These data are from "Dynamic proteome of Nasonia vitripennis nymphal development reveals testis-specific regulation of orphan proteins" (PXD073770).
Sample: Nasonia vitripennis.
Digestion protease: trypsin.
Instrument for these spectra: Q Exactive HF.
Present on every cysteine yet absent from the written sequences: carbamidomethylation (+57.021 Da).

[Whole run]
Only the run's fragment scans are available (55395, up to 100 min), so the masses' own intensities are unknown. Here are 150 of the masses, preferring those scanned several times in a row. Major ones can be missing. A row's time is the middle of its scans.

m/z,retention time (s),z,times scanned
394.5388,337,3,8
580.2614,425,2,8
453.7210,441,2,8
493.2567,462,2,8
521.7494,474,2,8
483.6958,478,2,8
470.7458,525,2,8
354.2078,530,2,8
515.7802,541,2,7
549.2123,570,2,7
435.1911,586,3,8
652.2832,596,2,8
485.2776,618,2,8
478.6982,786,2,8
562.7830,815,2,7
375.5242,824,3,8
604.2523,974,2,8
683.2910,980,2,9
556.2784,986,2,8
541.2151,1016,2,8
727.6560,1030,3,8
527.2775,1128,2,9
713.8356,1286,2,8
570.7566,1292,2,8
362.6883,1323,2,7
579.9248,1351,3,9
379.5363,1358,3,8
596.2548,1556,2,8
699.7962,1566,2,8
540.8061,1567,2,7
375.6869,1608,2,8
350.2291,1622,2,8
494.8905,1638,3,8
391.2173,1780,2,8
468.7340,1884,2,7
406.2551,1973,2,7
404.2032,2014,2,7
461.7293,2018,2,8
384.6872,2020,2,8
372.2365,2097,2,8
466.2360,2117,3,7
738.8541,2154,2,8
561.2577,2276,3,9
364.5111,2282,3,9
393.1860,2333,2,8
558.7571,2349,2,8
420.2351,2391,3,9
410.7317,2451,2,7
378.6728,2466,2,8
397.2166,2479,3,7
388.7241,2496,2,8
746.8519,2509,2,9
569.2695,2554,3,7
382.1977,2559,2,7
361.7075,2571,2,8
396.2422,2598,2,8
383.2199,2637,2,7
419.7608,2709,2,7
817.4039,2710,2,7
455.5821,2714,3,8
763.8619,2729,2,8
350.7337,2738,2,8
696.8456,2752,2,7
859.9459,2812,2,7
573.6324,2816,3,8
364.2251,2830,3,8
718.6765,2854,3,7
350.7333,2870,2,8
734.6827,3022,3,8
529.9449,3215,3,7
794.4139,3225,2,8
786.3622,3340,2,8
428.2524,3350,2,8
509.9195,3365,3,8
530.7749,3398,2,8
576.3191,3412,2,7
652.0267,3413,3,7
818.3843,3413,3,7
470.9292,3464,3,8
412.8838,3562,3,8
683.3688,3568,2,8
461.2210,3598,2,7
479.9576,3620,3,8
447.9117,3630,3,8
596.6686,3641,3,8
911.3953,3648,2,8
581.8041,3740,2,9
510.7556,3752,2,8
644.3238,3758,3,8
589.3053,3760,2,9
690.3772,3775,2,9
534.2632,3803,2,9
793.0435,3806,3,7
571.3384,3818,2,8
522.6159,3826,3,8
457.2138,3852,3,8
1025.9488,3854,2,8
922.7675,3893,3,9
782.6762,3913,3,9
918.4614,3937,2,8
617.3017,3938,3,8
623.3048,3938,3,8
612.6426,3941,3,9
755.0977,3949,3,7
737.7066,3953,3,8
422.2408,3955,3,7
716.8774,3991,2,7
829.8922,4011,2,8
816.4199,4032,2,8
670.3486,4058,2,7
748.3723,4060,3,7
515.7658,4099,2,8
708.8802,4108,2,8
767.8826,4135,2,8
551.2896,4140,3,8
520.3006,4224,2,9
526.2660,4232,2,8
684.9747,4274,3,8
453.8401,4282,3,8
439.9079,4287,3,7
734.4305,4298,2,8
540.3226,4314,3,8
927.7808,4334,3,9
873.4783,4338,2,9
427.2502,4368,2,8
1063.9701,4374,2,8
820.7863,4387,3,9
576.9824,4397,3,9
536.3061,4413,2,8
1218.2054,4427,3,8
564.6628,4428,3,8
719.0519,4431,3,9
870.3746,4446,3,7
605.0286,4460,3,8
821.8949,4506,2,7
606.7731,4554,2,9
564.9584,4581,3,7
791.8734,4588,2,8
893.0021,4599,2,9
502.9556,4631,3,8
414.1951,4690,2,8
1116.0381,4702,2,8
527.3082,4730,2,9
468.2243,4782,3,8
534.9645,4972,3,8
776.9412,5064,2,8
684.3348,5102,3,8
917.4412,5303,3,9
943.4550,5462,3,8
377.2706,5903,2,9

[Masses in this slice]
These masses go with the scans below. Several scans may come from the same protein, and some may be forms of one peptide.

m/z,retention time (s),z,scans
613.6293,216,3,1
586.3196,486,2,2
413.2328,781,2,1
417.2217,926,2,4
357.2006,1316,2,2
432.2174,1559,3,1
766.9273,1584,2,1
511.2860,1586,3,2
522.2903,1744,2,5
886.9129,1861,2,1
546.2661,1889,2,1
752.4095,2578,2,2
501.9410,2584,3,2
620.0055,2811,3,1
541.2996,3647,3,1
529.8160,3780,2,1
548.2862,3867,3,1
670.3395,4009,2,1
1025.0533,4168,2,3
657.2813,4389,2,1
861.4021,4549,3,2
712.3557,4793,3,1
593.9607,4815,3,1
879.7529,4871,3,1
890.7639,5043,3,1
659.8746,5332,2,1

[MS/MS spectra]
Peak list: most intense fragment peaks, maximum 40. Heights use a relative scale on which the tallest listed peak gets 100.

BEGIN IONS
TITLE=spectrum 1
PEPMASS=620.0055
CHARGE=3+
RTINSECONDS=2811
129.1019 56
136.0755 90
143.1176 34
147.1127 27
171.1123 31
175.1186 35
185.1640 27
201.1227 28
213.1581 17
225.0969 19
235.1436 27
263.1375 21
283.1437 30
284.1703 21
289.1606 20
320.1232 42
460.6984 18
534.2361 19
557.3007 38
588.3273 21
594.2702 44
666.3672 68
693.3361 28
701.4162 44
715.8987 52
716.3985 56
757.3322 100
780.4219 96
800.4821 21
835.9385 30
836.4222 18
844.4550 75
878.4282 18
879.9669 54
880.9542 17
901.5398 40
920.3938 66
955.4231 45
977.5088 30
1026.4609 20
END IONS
Best candidate: VAQEVTQLRVEESTLR
Certainty: good, 90%
Explained peaks: 780.4219 is y13 2+ | 844.4550 is y14 2+ | 666.3672 is y11 2+ | 716.3985 is y12 2+ isotope | 879.9669 is y15 2+ | 715.8987 is y12 2+ | 175.1186 is y1 | 143.1176 is a2 | 171.1123 is b2 | 835.9385 is y14-NH3 2+

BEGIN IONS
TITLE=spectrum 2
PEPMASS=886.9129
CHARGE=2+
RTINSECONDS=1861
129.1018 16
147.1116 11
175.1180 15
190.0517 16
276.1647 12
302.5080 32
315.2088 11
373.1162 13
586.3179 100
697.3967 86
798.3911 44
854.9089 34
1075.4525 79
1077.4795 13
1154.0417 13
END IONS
Best candidate: (+42.01)-M(+15.99)NNNSVEKPDPDNIK
Certainty: fair, 65%
Explained peaks: 586.3179 is y5 | 798.3911 is y7 | 854.9089 is precursor-CH4SO 2+ | 190.0517 is b1 | 129.1018 is y1-H2O | 147.1116 is y1

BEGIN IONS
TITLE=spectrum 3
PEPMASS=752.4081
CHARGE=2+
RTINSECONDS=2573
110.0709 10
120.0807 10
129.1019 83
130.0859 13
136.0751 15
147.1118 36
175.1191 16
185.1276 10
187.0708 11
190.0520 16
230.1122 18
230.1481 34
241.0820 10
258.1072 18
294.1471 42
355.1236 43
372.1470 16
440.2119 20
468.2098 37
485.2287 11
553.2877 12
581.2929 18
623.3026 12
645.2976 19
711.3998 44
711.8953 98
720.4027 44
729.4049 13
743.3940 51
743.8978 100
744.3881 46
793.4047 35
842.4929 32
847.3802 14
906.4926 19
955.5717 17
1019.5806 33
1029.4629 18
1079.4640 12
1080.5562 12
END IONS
Best candidate: QENLLLKEEIM(+15.99)K
Certainty: firm, 99%
Explained peaks: 743.8978 is precursor-NH3 2+ | 129.1019 is y1-H2O | 743.3940 is precursor-H2O 2+ | 720.4027 is precursor-CH4SO 2+ | 711.3998 is b6 | 355.1236 is b3-NH3 | 294.1471 is y2 | 468.2098 is b4-NH3 | 147.1118 is y1 | 793.4047 is y6 | 230.1481 is y2-CH4SO | 1019.5806 is y8 | 842.4929 is y7-CH4SO | 906.4926 is y7 | 581.2929 is b5-NH3 | 230.1122 is a2 | 258.1072 is b2 | 955.5717 is y8-CH4SO | 372.1470 is b3 | 130.0859 is y1-NH3 | 1080.5562 is b9-NH3 | 485.2287 is b4 | 241.0820 is b2-NH3

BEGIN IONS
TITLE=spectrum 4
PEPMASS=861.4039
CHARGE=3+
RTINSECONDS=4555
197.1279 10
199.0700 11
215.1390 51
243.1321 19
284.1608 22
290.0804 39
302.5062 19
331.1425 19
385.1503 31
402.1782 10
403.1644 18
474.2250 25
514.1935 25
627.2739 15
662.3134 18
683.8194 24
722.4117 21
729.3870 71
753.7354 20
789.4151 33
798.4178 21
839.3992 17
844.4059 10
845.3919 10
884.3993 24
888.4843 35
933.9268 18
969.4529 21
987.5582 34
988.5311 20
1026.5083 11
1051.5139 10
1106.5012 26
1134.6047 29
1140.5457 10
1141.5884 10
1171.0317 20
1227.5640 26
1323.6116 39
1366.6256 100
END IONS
Best candidate: EICEIAVCLQPYDFDPNEKNK
Certainty: good, 90%
Explained peaks: 1366.6256 is y11 | 729.3870 is y6 | 215.1390 is a2 | 290.0804 is internal CE | 385.1503 is b3-H2O | 1106.5012 is y9 | 514.1935 is b4-H2O | 884.3993 is y14 2+ | 683.8194 is y11 2+ | 969.4529 is y16 2+ | 243.1321 is b2 | 331.1425 is internal AVC | 933.9268 is y15 2+ | 403.1644 is b3 | 627.2739 is b5-H2O | 844.4059 is y7 | 402.1782 is internal CLQ

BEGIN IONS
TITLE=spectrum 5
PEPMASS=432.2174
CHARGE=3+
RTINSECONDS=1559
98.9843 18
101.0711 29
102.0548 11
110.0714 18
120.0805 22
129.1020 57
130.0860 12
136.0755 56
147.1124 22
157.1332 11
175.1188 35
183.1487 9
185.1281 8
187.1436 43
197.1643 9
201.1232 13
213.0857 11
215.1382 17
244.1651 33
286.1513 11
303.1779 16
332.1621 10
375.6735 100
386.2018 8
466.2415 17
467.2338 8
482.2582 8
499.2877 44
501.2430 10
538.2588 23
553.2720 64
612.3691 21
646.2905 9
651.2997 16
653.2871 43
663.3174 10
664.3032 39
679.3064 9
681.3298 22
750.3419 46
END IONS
Best candidate: unknown
A peptide near this m/z would explain some peaks: KQELLQSYQR/3 at m/z 431.57, with 175.1188 is y1 | 303.1779 is y2 | 386.2018 is b3 | 466.2415 is y3 | 499.2877 is b4 | 553.2720 is y4 | 612.3691 is b5 | 681.3298 is y5

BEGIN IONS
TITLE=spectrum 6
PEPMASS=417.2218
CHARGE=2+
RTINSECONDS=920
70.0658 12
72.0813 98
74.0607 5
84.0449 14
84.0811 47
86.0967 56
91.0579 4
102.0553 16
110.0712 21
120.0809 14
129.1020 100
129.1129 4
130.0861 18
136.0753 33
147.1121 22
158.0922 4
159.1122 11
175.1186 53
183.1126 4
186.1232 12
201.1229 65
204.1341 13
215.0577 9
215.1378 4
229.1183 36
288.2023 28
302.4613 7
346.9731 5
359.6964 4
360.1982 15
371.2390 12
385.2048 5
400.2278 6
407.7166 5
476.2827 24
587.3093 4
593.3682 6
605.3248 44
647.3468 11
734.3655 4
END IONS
Best candidate: VEESTLR
Certainty: firm, 99%
Explained peaks: 72.0813 is V immonium | 201.1229 is a2 | 86.0967 is L/I immonium | 175.1186 is y1 | 605.3248 is y5 | 229.1183 is b2 | 288.2023 is y2 | 476.2827 is y4 | 102.0553 is E immonium | 84.0449 is E-H2O immonium | 371.2390 is y3-H2O | 74.0607 is T immonium | 734.3655 is y6 | 587.3093 is y5-H2O | 215.1378 is internal TL | 129.1129 is R immonium | 158.0922 is y1-NH3

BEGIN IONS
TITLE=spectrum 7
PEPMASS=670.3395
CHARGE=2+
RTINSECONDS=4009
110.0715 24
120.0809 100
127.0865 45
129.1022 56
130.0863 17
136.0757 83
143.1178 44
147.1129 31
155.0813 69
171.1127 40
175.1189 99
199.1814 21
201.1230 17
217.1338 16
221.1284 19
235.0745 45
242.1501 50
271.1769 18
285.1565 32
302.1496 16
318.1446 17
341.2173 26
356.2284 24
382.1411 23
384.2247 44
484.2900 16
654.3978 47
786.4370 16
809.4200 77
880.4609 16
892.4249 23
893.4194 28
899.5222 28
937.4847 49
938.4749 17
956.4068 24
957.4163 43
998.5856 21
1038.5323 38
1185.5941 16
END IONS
Best candidate: GPFTGAPIASYMK
Certainty: firm, 99%
Explained peaks: 120.0809 is F immonium | 136.0757 is Y immonium | 809.4200 is y7 | 155.0813 is b2 | 129.1022 is y1-H2O | 937.4847 is y9 | 127.0865 is a2 | 1038.5323 is y10 | 147.1129 is y1 | 382.1411 is internal SYM | 130.0863 is y1-NH3 | 1185.5941 is y11 | 880.4609 is y8 | 302.1496 is b3
Likely co-fragmented peptide: AVAVVIDPIQSVK/2 at m/z 669.90, with 171.1127 is b2 | 242.1501 is b3 | 341.2173 is b4 | 786.4370 is y7 | 899.5222 is y8 | 998.5856 is y9

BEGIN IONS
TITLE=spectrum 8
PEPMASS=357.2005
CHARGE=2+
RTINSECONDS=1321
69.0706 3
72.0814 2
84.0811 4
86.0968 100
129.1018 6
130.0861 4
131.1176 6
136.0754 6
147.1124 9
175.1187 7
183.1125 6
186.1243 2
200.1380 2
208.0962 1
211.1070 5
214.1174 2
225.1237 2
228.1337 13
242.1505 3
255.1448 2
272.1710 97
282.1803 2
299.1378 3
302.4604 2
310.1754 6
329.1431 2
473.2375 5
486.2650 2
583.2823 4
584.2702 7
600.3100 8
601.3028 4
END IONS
Best candidate: not identified

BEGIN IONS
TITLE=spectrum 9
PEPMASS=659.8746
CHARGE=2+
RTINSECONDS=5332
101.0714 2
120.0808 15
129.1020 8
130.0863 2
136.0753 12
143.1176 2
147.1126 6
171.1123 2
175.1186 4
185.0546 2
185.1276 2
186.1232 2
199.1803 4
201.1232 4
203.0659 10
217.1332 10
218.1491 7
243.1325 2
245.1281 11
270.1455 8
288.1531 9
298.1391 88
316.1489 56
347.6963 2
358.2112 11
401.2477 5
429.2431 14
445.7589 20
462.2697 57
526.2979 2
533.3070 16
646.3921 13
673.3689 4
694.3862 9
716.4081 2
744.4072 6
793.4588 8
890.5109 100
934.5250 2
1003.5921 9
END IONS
Best candidate: DSIIPFLAPFAK
Certainty: firm, 99%
Explained peaks: 890.5109 is y8 | 298.1391 is b3-H2O | 462.2697 is y4 | 316.1489 is b3 | 445.7589 is y8 2+ | 533.3070 is y5 | 120.0808 is F immonium | 646.3921 is y6 | 358.2112 is internal IPF | 245.1281 is internal PF | 217.1332 is internal PF-CO | 203.0659 is b2 | 288.1531 is a3 | 1003.5921 is y9 | 793.4588 is y7 | 129.1020 is y1-H2O | 218.1491 is y2 | 147.1126 is y1 | 201.1232 is y2-NH3 | 673.3689 is internal PFLAPF | 526.2979 is internal PFLAP | 185.0546 is b2-H2O | 130.0863 is y1-NH3 | 185.1276 is internal LA

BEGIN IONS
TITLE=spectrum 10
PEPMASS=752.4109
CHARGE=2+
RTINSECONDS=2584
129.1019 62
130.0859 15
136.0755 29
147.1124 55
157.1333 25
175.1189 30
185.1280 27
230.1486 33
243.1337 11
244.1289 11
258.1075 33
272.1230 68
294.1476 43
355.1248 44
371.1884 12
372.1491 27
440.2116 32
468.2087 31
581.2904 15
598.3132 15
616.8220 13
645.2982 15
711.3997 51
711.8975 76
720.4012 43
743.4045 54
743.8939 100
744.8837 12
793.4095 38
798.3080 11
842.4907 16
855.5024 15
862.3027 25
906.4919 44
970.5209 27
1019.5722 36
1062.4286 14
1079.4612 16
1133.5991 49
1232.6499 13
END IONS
The same precursor as scan 3 and at about the same time. Shared peaks include scan 3's b2, b3, b6, y1, y2, y6, y7 and y8.
Best candidate: QENLLLKEEIM(+15.99)K
Certainty: firm, 99%
Explained peaks: 743.8939 is precursor-NH3 2+ | 129.1019 is y1-H2O | 147.1124 is y1 | 743.4045 is precursor-H2O 2+ | 711.3997 is b6 | 355.1248 is b3-NH3 | 906.4919 is y7 | 720.4012 is precursor-CH4SO 2+ | 294.1476 is y2 | 793.4095 is y6 | 1019.5722 is y8 | 258.1075 is b2 | 230.1486 is y2-CH4SO | 468.2087 is b4-NH3 | 372.1491 is b3 | 842.4907 is y7-CH4SO | 598.3132 is b5 | 130.0859 is y1-NH3 | 581.2904 is b5-NH3 | 243.1337 is internal EI

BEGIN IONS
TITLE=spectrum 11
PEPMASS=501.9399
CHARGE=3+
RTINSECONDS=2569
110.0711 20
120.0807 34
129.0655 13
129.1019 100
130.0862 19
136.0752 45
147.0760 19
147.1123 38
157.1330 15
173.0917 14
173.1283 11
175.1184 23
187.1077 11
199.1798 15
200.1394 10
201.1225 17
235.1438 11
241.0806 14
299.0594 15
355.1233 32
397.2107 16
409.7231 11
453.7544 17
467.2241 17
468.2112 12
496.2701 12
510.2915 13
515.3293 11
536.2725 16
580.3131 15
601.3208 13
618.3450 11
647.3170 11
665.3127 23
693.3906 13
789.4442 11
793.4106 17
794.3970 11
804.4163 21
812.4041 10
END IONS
Best candidate: QENLLLKEEIM(+15.99)K
Certainty: firm, 99%
Explained peaks: 129.1019 is y1-H2O | 147.1123 is y1 | 355.1233 is b3-NH3 | 665.3127 is y5 | 130.0862 is y1-NH3 | 793.4106 is y6 | 453.7544 is y7 2+ | 467.2241 is b4-H2O | 536.2725 is y4 | 397.2107 is y6 2+ | 241.0806 is b2-NH3 | 601.3208 is y5-CH4SO | 510.2915 is y8 2+ | 693.3906 is b6-H2O | 468.2112 is b4-NH3

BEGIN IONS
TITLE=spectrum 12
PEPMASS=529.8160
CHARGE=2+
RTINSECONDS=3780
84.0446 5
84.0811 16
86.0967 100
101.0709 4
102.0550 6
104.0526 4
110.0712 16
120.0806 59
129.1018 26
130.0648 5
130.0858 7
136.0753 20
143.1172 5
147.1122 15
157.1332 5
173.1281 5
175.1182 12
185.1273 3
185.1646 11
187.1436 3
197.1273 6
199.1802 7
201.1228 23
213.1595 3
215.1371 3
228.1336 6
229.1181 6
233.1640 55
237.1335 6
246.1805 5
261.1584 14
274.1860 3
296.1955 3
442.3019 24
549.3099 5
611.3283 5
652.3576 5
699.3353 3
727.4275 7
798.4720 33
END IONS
Best candidate: FIAGLDPVVK
Certainty: firm, 99%
Explained peaks: 86.0967 is L/I immonium | 120.0806 is F immonium | 233.1640 is a2 | 798.4720 is y8 | 129.1018 is y1-H2O | 442.3019 is y4 | 201.1228 is internal LD-CO | 84.0811 is K-NH3 immonium | 147.1122 is y1 | 261.1584 is b2 | 130.0858 is y1-NH3 | 727.4275 is y7 | 229.1181 is internal LD | 197.1273 is internal PV | 157.1332 is internal IA-CO | 246.1805 is y2 | 185.1273 is internal IA | 296.1955 is internal PVV

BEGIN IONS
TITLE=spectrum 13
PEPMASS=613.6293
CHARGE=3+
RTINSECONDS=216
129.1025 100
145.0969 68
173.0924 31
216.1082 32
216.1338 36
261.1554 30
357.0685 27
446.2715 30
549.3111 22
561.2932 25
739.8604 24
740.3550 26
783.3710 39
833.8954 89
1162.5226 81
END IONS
Best candidate: ATTSTSKPDSNSTDGKNK
Certainty: good, 90%
Explained peaks: 129.1025 is y1-H2O | 833.8954 is y16 2+ | 1162.5226 is y11 | 145.0969 is a2 | 783.3710 is y15 2+ | 216.1338 is internal SK | 173.0924 is b2 | 261.1554 is y2 | 446.2715 is y4 | 561.2932 is y5 | 739.8604 is y14 2+

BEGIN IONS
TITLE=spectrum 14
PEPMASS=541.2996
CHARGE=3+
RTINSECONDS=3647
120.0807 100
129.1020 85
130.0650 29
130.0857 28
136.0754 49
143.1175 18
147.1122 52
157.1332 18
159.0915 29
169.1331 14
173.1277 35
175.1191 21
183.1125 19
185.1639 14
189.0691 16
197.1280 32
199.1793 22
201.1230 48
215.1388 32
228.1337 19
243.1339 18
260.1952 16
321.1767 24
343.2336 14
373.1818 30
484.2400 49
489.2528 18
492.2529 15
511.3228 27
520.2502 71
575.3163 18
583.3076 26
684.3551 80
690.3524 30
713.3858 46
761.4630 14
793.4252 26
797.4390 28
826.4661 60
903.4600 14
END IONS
Best candidate: none found
A peptide near this m/z would explain some peaks: AGVDKELLITVYSSK/3 at m/z 541.64, with 147.1122 is y1 | 228.1337 is b3 | 321.1767 is y3 | 484.2400 is y4 | 583.3076 is y5 | 684.3551 is y6 | 713.3858 is b7 | 797.4390 is y7 | 826.4661 is b8

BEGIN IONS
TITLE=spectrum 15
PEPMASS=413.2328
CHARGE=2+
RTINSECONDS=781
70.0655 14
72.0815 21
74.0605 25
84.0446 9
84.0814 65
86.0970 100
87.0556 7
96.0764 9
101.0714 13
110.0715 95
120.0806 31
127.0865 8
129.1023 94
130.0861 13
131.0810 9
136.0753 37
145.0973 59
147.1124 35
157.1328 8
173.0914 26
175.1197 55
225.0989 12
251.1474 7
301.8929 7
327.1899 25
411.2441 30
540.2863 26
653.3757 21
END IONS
Best candidate: TALEHVR
Certainty: good, 95%
Explained peaks: 86.0970 is L/I immonium | 110.0715 is H immonium | 145.0973 is a2 | 175.1197 is y1 | 411.2441 is y3 | 173.0914 is b2 | 540.2863 is y4 | 327.1899 is y5 2+ | 74.0605 is a1 | 653.3757 is y5 | 72.0815 is V immonium | 84.0446 is E-H2O immonium

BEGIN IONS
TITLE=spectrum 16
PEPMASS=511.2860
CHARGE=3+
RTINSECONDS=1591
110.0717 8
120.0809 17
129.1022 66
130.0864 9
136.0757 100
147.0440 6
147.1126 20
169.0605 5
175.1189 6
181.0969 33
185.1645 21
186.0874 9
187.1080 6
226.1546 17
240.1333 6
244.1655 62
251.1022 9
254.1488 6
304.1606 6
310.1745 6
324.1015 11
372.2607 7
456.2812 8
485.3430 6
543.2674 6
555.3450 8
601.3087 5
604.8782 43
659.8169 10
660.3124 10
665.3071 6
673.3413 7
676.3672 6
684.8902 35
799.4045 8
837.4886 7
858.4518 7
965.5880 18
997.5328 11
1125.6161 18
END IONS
Best candidate: YCVRPNSGLIKPK
Certainty: firm, 99%
Explained peaks: 136.0757 is Y immonium | 129.1022 is y1-H2O | 244.1655 is y2 | 604.8782 is y11 2+ | 684.8902 is y12 2+ | 147.1126 is y1 | 226.1546 is y2-H2O | 324.1015 is b2 | 130.0864 is y1-NH3 | 555.3450 is y10 2+ | 372.2607 is y3 | 485.3430 is y4

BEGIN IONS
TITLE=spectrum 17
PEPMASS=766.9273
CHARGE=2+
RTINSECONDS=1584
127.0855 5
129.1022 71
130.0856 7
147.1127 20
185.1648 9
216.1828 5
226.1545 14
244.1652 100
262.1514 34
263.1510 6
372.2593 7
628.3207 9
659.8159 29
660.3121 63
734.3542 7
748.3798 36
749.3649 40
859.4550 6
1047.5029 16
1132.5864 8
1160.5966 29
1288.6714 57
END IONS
Best candidate: YCVRPNSGLIKPK isolated at M+1
Certainty: good, 90%
Explained peaks: 244.1652 is y2 | 129.1022 is y1-H2O | 1288.6714 is b11 | 1160.5966 is b10 | 147.1127 is y1 | 1047.5029 is b9 | 226.1545 is y2-H2O | 1132.5864 is a10 | 130.0856 is y1-NH3 | 372.2593 is y3

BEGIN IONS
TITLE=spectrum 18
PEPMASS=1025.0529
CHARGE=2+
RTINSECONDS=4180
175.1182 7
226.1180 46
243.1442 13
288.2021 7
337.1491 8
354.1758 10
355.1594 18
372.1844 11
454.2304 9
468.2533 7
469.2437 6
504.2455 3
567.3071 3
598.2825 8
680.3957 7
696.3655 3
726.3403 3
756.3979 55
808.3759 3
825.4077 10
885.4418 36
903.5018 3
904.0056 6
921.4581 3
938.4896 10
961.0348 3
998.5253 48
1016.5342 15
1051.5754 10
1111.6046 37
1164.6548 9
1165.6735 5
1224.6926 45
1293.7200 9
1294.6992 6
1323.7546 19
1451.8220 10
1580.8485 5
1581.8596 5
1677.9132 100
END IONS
Best candidate: (+42.01)-SNKPEQVLIIEPQNELR
Certainty: firm, 99%
Explained peaks: 1677.9132 is y14 | 756.3979 is y6 | 998.5253 is y8 | 226.1180 is internal PQ | 1224.6926 is y10 | 1111.6046 is y9 | 885.4418 is y7 | 1323.7546 is y11 | 355.1594 is b3-NH3 | 1016.5342 is precursor-NH3 2+ | 243.1442 is internal NK | 372.1844 is b3 | 825.4077 is b7 | 354.1758 is b3-H2O | 1051.5754 is b9 | 1451.8220 is y12 | 938.4896 is b8 | 454.2304 is internal PEQV | 1164.6548 is b10 | 598.2825 is b5 | 680.3957 is internal PEQVLI | 175.1182 is y1 | 288.2021 is y2 | 469.2437 is b4 | 904.0056 is y15 2+ isotope | 1581.8596 is y13 isotope | 1580.8485 is y13 | 903.5018 is y15 2+ | 808.3759 is b7-NH3 | 726.3403 is b6 | 921.4581 is b8-NH3

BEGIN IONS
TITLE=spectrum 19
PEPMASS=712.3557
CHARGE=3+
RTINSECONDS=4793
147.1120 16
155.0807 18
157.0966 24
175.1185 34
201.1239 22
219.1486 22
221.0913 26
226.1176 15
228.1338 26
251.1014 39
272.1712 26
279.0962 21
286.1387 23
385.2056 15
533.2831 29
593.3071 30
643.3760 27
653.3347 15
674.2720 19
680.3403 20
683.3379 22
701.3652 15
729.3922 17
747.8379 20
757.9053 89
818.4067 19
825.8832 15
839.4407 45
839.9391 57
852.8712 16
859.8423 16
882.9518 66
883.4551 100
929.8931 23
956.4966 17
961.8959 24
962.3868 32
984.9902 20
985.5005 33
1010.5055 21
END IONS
Best candidate: YGFSYGGDLAFQVLGRPER isolated at M+3
Certainty: good, 90%
Explained peaks: 883.4551 is y16 2+ isotope | 757.9053 is y14 2+ | 882.9518 is y16 2+ | 839.9391 is y15 2+ isotope | 839.4407 is y15 2+ | 175.1185 is y1 | 985.5005 is y18 2+ isotope | 643.3760 is y11 2+ | 221.0913 is b2 | 286.1387 is internal GDL | 984.9902 is y18 2+ | 729.3922 is y13 2+ | 956.4966 is y17 2+

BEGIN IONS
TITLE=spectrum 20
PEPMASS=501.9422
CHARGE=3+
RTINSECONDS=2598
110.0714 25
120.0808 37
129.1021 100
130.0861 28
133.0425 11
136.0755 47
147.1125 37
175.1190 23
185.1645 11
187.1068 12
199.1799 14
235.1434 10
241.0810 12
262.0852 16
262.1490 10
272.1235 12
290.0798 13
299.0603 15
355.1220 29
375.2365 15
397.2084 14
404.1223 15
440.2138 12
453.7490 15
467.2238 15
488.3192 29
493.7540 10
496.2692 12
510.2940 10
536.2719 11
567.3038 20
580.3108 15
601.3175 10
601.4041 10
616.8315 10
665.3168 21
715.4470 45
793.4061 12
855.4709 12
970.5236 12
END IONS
The same precursor as scan 11 and at about the same time. Recurring here: scan 11's y1, y4, y5, y6, y6 2+, y7 2+ and y8 2+.
Best candidate: QENLLLKEEIM(+15.99)K
Certainty: firm, 99%
Explained peaks: 129.1021 is y1-H2O | 147.1125 is y1 | 355.1220 is b3-NH3 | 130.0861 is y1-NH3 | 665.3168 is y5 | 453.7490 is y7 2+ | 467.2238 is b4-H2O | 580.3108 is b5-H2O | 397.2084 is y6 2+ | 793.4061 is y6 | 241.0810 is b2-NH3 | 496.2692 is precursor-NH3 3+ | 536.2719 is y4 | 510.2940 is y8 2+ | 601.3175 is y5-CH4SO

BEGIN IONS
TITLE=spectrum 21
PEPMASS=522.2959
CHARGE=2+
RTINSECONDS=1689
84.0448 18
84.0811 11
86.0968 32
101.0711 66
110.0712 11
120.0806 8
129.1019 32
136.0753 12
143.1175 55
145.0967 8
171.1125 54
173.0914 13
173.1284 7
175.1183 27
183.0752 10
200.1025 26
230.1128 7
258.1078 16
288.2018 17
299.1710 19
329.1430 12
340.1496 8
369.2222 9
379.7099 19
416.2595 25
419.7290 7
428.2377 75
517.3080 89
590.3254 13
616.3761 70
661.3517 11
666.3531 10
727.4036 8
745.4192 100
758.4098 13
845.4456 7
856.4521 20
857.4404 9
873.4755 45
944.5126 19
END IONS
Best candidate: VAQEVTQLR
Certainty: firm, 99%
Explained peaks: 745.4192 is y6 | 517.3080 is y4 | 428.2377 is y7-H2O 2+ | 616.3761 is y5 | 101.0711 is Q immonium | 143.1175 is a2 | 171.1125 is b2 | 873.4755 is y7 | 86.0968 is L/I immonium | 175.1183 is y1 | 200.1025 is internal AQ | 416.2595 is y3 | 856.4521 is y7-NH3 | 299.1710 is b3 | 944.5126 is y8 | 84.0448 is E-H2O immonium | 288.2018 is y2 | 258.1078 is internal QE | 329.1430 is internal AQE | 727.4036 is y6-H2O | 230.1128 is internal TQ

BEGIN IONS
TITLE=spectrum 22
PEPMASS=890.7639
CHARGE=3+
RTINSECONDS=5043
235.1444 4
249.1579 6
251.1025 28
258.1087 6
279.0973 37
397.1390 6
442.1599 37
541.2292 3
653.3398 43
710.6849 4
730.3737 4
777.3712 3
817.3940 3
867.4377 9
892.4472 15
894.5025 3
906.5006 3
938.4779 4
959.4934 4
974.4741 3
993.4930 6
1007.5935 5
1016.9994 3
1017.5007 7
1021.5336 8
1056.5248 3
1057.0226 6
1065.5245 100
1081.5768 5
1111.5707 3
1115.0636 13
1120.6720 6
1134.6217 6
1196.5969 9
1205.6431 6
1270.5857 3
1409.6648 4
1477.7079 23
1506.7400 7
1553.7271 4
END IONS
Best candidate: no reliable match

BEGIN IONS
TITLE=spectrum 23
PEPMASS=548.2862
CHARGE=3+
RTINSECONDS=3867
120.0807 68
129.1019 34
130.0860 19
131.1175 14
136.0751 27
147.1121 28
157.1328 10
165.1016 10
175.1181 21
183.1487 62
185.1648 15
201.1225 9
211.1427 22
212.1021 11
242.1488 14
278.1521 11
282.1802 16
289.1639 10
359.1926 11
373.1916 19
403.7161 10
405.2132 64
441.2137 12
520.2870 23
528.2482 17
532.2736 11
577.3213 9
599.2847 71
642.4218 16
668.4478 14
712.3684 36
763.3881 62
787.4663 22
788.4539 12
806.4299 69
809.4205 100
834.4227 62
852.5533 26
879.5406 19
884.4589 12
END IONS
Best candidate: FRGPFTGAPIASYMK
Certainty: firm, 99%
Explained peaks: 809.4205 is y7 | 599.2847 is y5 | 806.4299 is a8 | 120.0807 is F immonium | 405.2132 is y7 2+ | 763.3881 is b7 | 834.4227 is b8 | 183.1487 is internal PI-CO | 712.3684 is y6 | 129.1019 is y1-H2O | 147.1121 is y1 | 136.0751 is Y immonium | 211.1427 is internal PI | 373.1916 is b7-H2O 2+ | 130.0860 is y1-NH3 | 528.2482 is y4 | 282.1802 is internal API | 441.2137 is y3 | 278.1521 is y2 | 532.2736 is internal PIASY

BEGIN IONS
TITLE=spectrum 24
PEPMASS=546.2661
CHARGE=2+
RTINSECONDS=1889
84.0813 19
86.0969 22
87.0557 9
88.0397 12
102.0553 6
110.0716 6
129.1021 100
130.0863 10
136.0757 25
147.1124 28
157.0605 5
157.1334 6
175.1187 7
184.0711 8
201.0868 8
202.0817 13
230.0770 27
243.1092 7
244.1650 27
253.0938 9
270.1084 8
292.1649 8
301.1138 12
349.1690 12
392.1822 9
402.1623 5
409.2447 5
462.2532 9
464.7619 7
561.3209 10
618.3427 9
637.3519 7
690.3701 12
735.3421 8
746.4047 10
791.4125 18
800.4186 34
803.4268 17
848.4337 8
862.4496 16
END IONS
Best candidate: NDATEVLSDK
Certainty: firm, 99%
Explained peaks: 129.1021 is y1-H2O | 147.1124 is y1 | 230.0770 is b2 | 86.0969 is L/I immonium | 84.0813 is K-NH3 immonium | 791.4125 is y7 | 862.4496 is y8 | 202.0817 is a2 | 301.1138 is b3 | 349.1690 is y3 | 690.3701 is y6 | 88.0397 is D immonium | 561.3209 is y5 | 130.0863 is y1-NH3 | 87.0557 is a1 | 462.2532 is y4 | 102.0553 is E immonium | 402.1623 is b4

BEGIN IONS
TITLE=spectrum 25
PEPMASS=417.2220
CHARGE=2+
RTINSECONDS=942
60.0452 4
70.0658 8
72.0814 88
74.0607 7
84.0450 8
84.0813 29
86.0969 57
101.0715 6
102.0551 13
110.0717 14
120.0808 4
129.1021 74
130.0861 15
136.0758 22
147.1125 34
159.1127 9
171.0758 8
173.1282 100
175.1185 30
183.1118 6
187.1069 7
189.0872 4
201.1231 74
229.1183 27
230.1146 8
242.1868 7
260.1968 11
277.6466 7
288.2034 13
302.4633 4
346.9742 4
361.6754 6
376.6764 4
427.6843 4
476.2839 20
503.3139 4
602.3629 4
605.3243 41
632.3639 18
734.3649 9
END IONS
Same precursor as scan 6 and at about the same time. The peaks in common include scan 6's b2, y1, y2, y4, y5 and y6.
Best candidate: VEESTLR
Certainty: firm, 99%
Explained peaks: 72.0814 is V immonium | 201.1231 is a2 | 86.0969 is L/I immonium | 605.3243 is y5 | 175.1185 is y1 | 229.1183 is b2 | 476.2839 is y4 | 288.2034 is y2 | 102.0551 is E immonium | 734.3649 is y6 | 171.0758 is internal ST-H2O | 84.0450 is E-H2O immonium | 74.0607 is T immonium | 60.0452 is S immonium | 189.0872 is internal ST

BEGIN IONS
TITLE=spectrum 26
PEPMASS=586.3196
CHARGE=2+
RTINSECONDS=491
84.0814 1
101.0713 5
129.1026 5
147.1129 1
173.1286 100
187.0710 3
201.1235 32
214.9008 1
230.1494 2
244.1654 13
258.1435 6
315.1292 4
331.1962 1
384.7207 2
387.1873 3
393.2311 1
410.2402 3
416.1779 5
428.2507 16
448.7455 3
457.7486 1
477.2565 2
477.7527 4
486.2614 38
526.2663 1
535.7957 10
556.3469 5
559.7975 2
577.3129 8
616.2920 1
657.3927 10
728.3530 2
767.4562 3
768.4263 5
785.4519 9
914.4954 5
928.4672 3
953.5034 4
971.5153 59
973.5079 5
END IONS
Best candidate: TVGEQTKPSPK
Certainty: firm, 99%
Explained peaks: 173.1286 is a2 | 971.5153 is y9 | 486.2614 is y9 2+ | 201.1235 is b2 | 428.2507 is y4 | 244.1654 is y2 | 535.7957 is y10 2+ | 657.3927 is y6 | 785.4519 is y7 | 577.3129 is precursor-H2O 2+ | 258.1435 is b3 | 101.0713 is Q immonium | 556.3469 is y5 | 129.1026 is y1-H2O | 914.4954 is y8 | 768.4263 is y7-NH3 | 416.1779 is internal GEQT | 315.1292 is internal GEQ | 953.5034 is y9-H2O | 477.7527 is y9-NH3 2+ | 187.0710 is internal GE | 410.2402 is y4-H2O | 448.7455 is y8-H2O 2+ | 387.1873 is b4 | 928.4672 is b9 | 477.2565 is y9-H2O 2+ | 230.1494 is a3 | 616.2920 is b6 | 457.7486 is y8 2+ | 393.2311 is y7 2+ | 331.1962 is y3 | 147.1129 is y1 | 84.0814 is K-NH3 immonium

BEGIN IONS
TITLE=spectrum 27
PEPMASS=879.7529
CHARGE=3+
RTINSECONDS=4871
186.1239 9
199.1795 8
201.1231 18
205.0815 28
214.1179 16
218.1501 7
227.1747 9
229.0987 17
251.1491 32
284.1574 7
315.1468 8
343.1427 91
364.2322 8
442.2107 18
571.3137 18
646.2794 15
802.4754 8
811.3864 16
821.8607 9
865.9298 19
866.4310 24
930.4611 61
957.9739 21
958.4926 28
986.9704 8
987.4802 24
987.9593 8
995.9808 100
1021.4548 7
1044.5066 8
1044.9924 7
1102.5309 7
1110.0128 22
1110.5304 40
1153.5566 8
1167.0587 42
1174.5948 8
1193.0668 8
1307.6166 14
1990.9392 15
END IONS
Best candidate: no confident match

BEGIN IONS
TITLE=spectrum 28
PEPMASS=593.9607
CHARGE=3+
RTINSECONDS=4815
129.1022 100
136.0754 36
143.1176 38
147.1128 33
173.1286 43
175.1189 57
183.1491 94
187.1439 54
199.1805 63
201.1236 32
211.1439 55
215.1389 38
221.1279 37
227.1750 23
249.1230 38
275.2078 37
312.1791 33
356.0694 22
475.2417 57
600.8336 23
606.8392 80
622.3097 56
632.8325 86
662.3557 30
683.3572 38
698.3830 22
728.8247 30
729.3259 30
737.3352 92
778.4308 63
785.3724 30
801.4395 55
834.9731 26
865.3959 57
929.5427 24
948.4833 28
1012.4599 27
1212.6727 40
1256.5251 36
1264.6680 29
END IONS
Best candidate: LPLSIDEFQDFYHR
Certainty: firm, 99%
Explained peaks: 183.1491 is a2 | 737.3352 is y5 | 475.2417 is y3 | 175.1189 is y1 | 865.3959 is y6 | 622.3097 is y4 | 211.1439 is b2 | 1256.5251 is y9 | 136.0754 is Y immonium | 312.1791 is y2 | 785.3724 is y12 2+ | 729.3259 is y11 2+ isotope | 728.8247 is y11 2+ | 1012.4599 is y7

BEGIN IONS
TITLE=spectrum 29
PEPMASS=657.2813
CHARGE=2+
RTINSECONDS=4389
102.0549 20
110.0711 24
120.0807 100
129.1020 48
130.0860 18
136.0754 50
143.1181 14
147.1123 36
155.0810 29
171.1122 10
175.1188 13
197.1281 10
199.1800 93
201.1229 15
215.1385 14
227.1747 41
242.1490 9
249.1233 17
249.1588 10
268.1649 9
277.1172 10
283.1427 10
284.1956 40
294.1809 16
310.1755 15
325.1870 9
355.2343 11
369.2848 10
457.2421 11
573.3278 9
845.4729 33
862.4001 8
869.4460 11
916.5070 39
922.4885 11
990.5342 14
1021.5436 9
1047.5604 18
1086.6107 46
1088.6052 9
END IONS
Best candidate: not identified

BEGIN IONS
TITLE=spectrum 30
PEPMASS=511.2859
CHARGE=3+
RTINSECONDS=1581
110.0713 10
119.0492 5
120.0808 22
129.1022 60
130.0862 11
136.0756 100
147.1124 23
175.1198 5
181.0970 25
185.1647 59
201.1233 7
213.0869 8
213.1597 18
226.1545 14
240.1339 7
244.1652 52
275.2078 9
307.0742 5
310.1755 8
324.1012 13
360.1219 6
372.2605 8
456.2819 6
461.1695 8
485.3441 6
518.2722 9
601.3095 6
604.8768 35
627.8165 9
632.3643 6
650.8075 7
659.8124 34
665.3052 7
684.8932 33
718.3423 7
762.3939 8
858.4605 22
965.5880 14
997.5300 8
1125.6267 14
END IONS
Same precursor as scan 16 and at about the same time. The peaks in common include scan 16's b2, y1, y2, y3, y4, y11 2+ and y12 2+.
Best candidate: YCVRPNSGLIKPK
Certainty: firm, 99%
Explained peaks: 136.0756 is Y immonium | 129.1022 is y1-H2O | 244.1652 is y2 | 604.8768 is y11 2+ | 684.8932 is y12 2+ | 147.1124 is y1 | 226.1545 is y2-H2O | 324.1012 is b2 | 130.0862 is y1-NH3 | 372.2605 is y3 | 485.3441 is y4
Likely co-fragmented peptide: KEVVM(+15.99)DFM(+15.99)AHYK/3 at m/z 510.57, with 310.1755 is y2 | 456.2819 is b4 | 518.2722 is y4 | 665.3052 is y5 | 718.3423 is b6

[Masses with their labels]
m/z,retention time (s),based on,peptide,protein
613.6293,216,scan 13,ATTSTSKPDSNSTDGKNK,MSP domain-containing protein (A0A7M7G1Q1)
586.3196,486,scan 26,TVGEQTKPSPK,MSP domain-containing protein (A0A7M7G1Q1)
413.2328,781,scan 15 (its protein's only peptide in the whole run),TALEHVR,Tetratricopeptide repeat protein 29 (A0A7M7QB89) (rests on one peptide)
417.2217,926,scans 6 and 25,VEESTLR,MSP domain-containing protein (A0A7M7G1Q1)
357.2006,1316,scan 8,unassigned,-
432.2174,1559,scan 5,unassigned,-
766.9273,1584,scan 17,YCVRPNSGLIKPK isolated at M+1,MSP domain-containing protein (A0A7M7G1Q1)
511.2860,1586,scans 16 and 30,YCVRPNSGLIKPK,MSP domain-containing protein (A0A7M7G1Q1)
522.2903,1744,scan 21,VAQEVTQLR,MSP domain-containing protein (A0A7M7G1Q1)
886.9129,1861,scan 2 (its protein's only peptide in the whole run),(+42.01)-M(+15.99)NNNSVEKPDPDNIK (uncertain),"RRM domain-containing protein (A0A7M7QR70), if the peptide is right (rests on one peptide)"
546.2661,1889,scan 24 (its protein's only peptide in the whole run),NDATEVLSDK,Tetraspanin (A0A7M7GA53) (rests on one peptide)
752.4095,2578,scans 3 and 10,QENLLLKEEIM(+15.99)K,MSP domain-containing protein (A0A7M7G1Q1)
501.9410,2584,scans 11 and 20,QENLLLKEEIM(+15.99)K,MSP domain-containing protein (A0A7M7G1Q1)
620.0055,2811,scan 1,VAQEVTQLRVEESTLR,MSP domain-containing protein (A0A7M7G1Q1)
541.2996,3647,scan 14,unassigned,-
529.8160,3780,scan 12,FIAGLDPVVK,Sorting nexin (A0A7M7G3E6)
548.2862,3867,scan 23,FRGPFTGAPIASYMK,MSP domain-containing protein (A0A7M7G1Q1)
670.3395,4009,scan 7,GPFTGAPIASYMK,MSP domain-containing protein (A0A7M7G1Q1)
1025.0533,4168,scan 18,(+42.01)-SNKPEQVLIIEPQNELR,MSP domain-containing protein (A0A7M7G1Q1)
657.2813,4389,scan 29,unassigned,-
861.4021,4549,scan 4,EICEIAVCLQPYDFDPNEKNK,MSP domain-containing protein (A0A7M7G1Q1)
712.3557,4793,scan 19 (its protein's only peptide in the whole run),YGFSYGGDLAFQVLGRPER isolated at M+3,Uncharacterized protein (A0A7M7GDS5) (rests on one peptide)
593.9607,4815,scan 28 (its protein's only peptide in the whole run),LPLSIDEFQDFYHR,Uncharacterized protein (A0A7M7GDS5) (rests on one peptide)
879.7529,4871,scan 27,unassigned,-
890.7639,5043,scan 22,unassigned,-
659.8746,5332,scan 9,DSIIPFLAPFAK,Solute carrier family 12 member 6 (A0A7M7H4X5)

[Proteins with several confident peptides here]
- Scans 1, 3, 4, 6, 7, 10, 11, 13, 16, 17, 18, 20, 21, 23, 25, 26 and 30: 11 peptides of MSP domain-containing protein (100114006, A0A7M7G1Q1). These scans cover residues 2-33, 55-88, 142-170 and 182-209 of its 260 residues.
- Scans 19 and 28: 2 peptides of Uncharacterized protein (100113625, A0A7M7GDS5). These scans cover residues 38-56 and 68-81 of its 230 residues.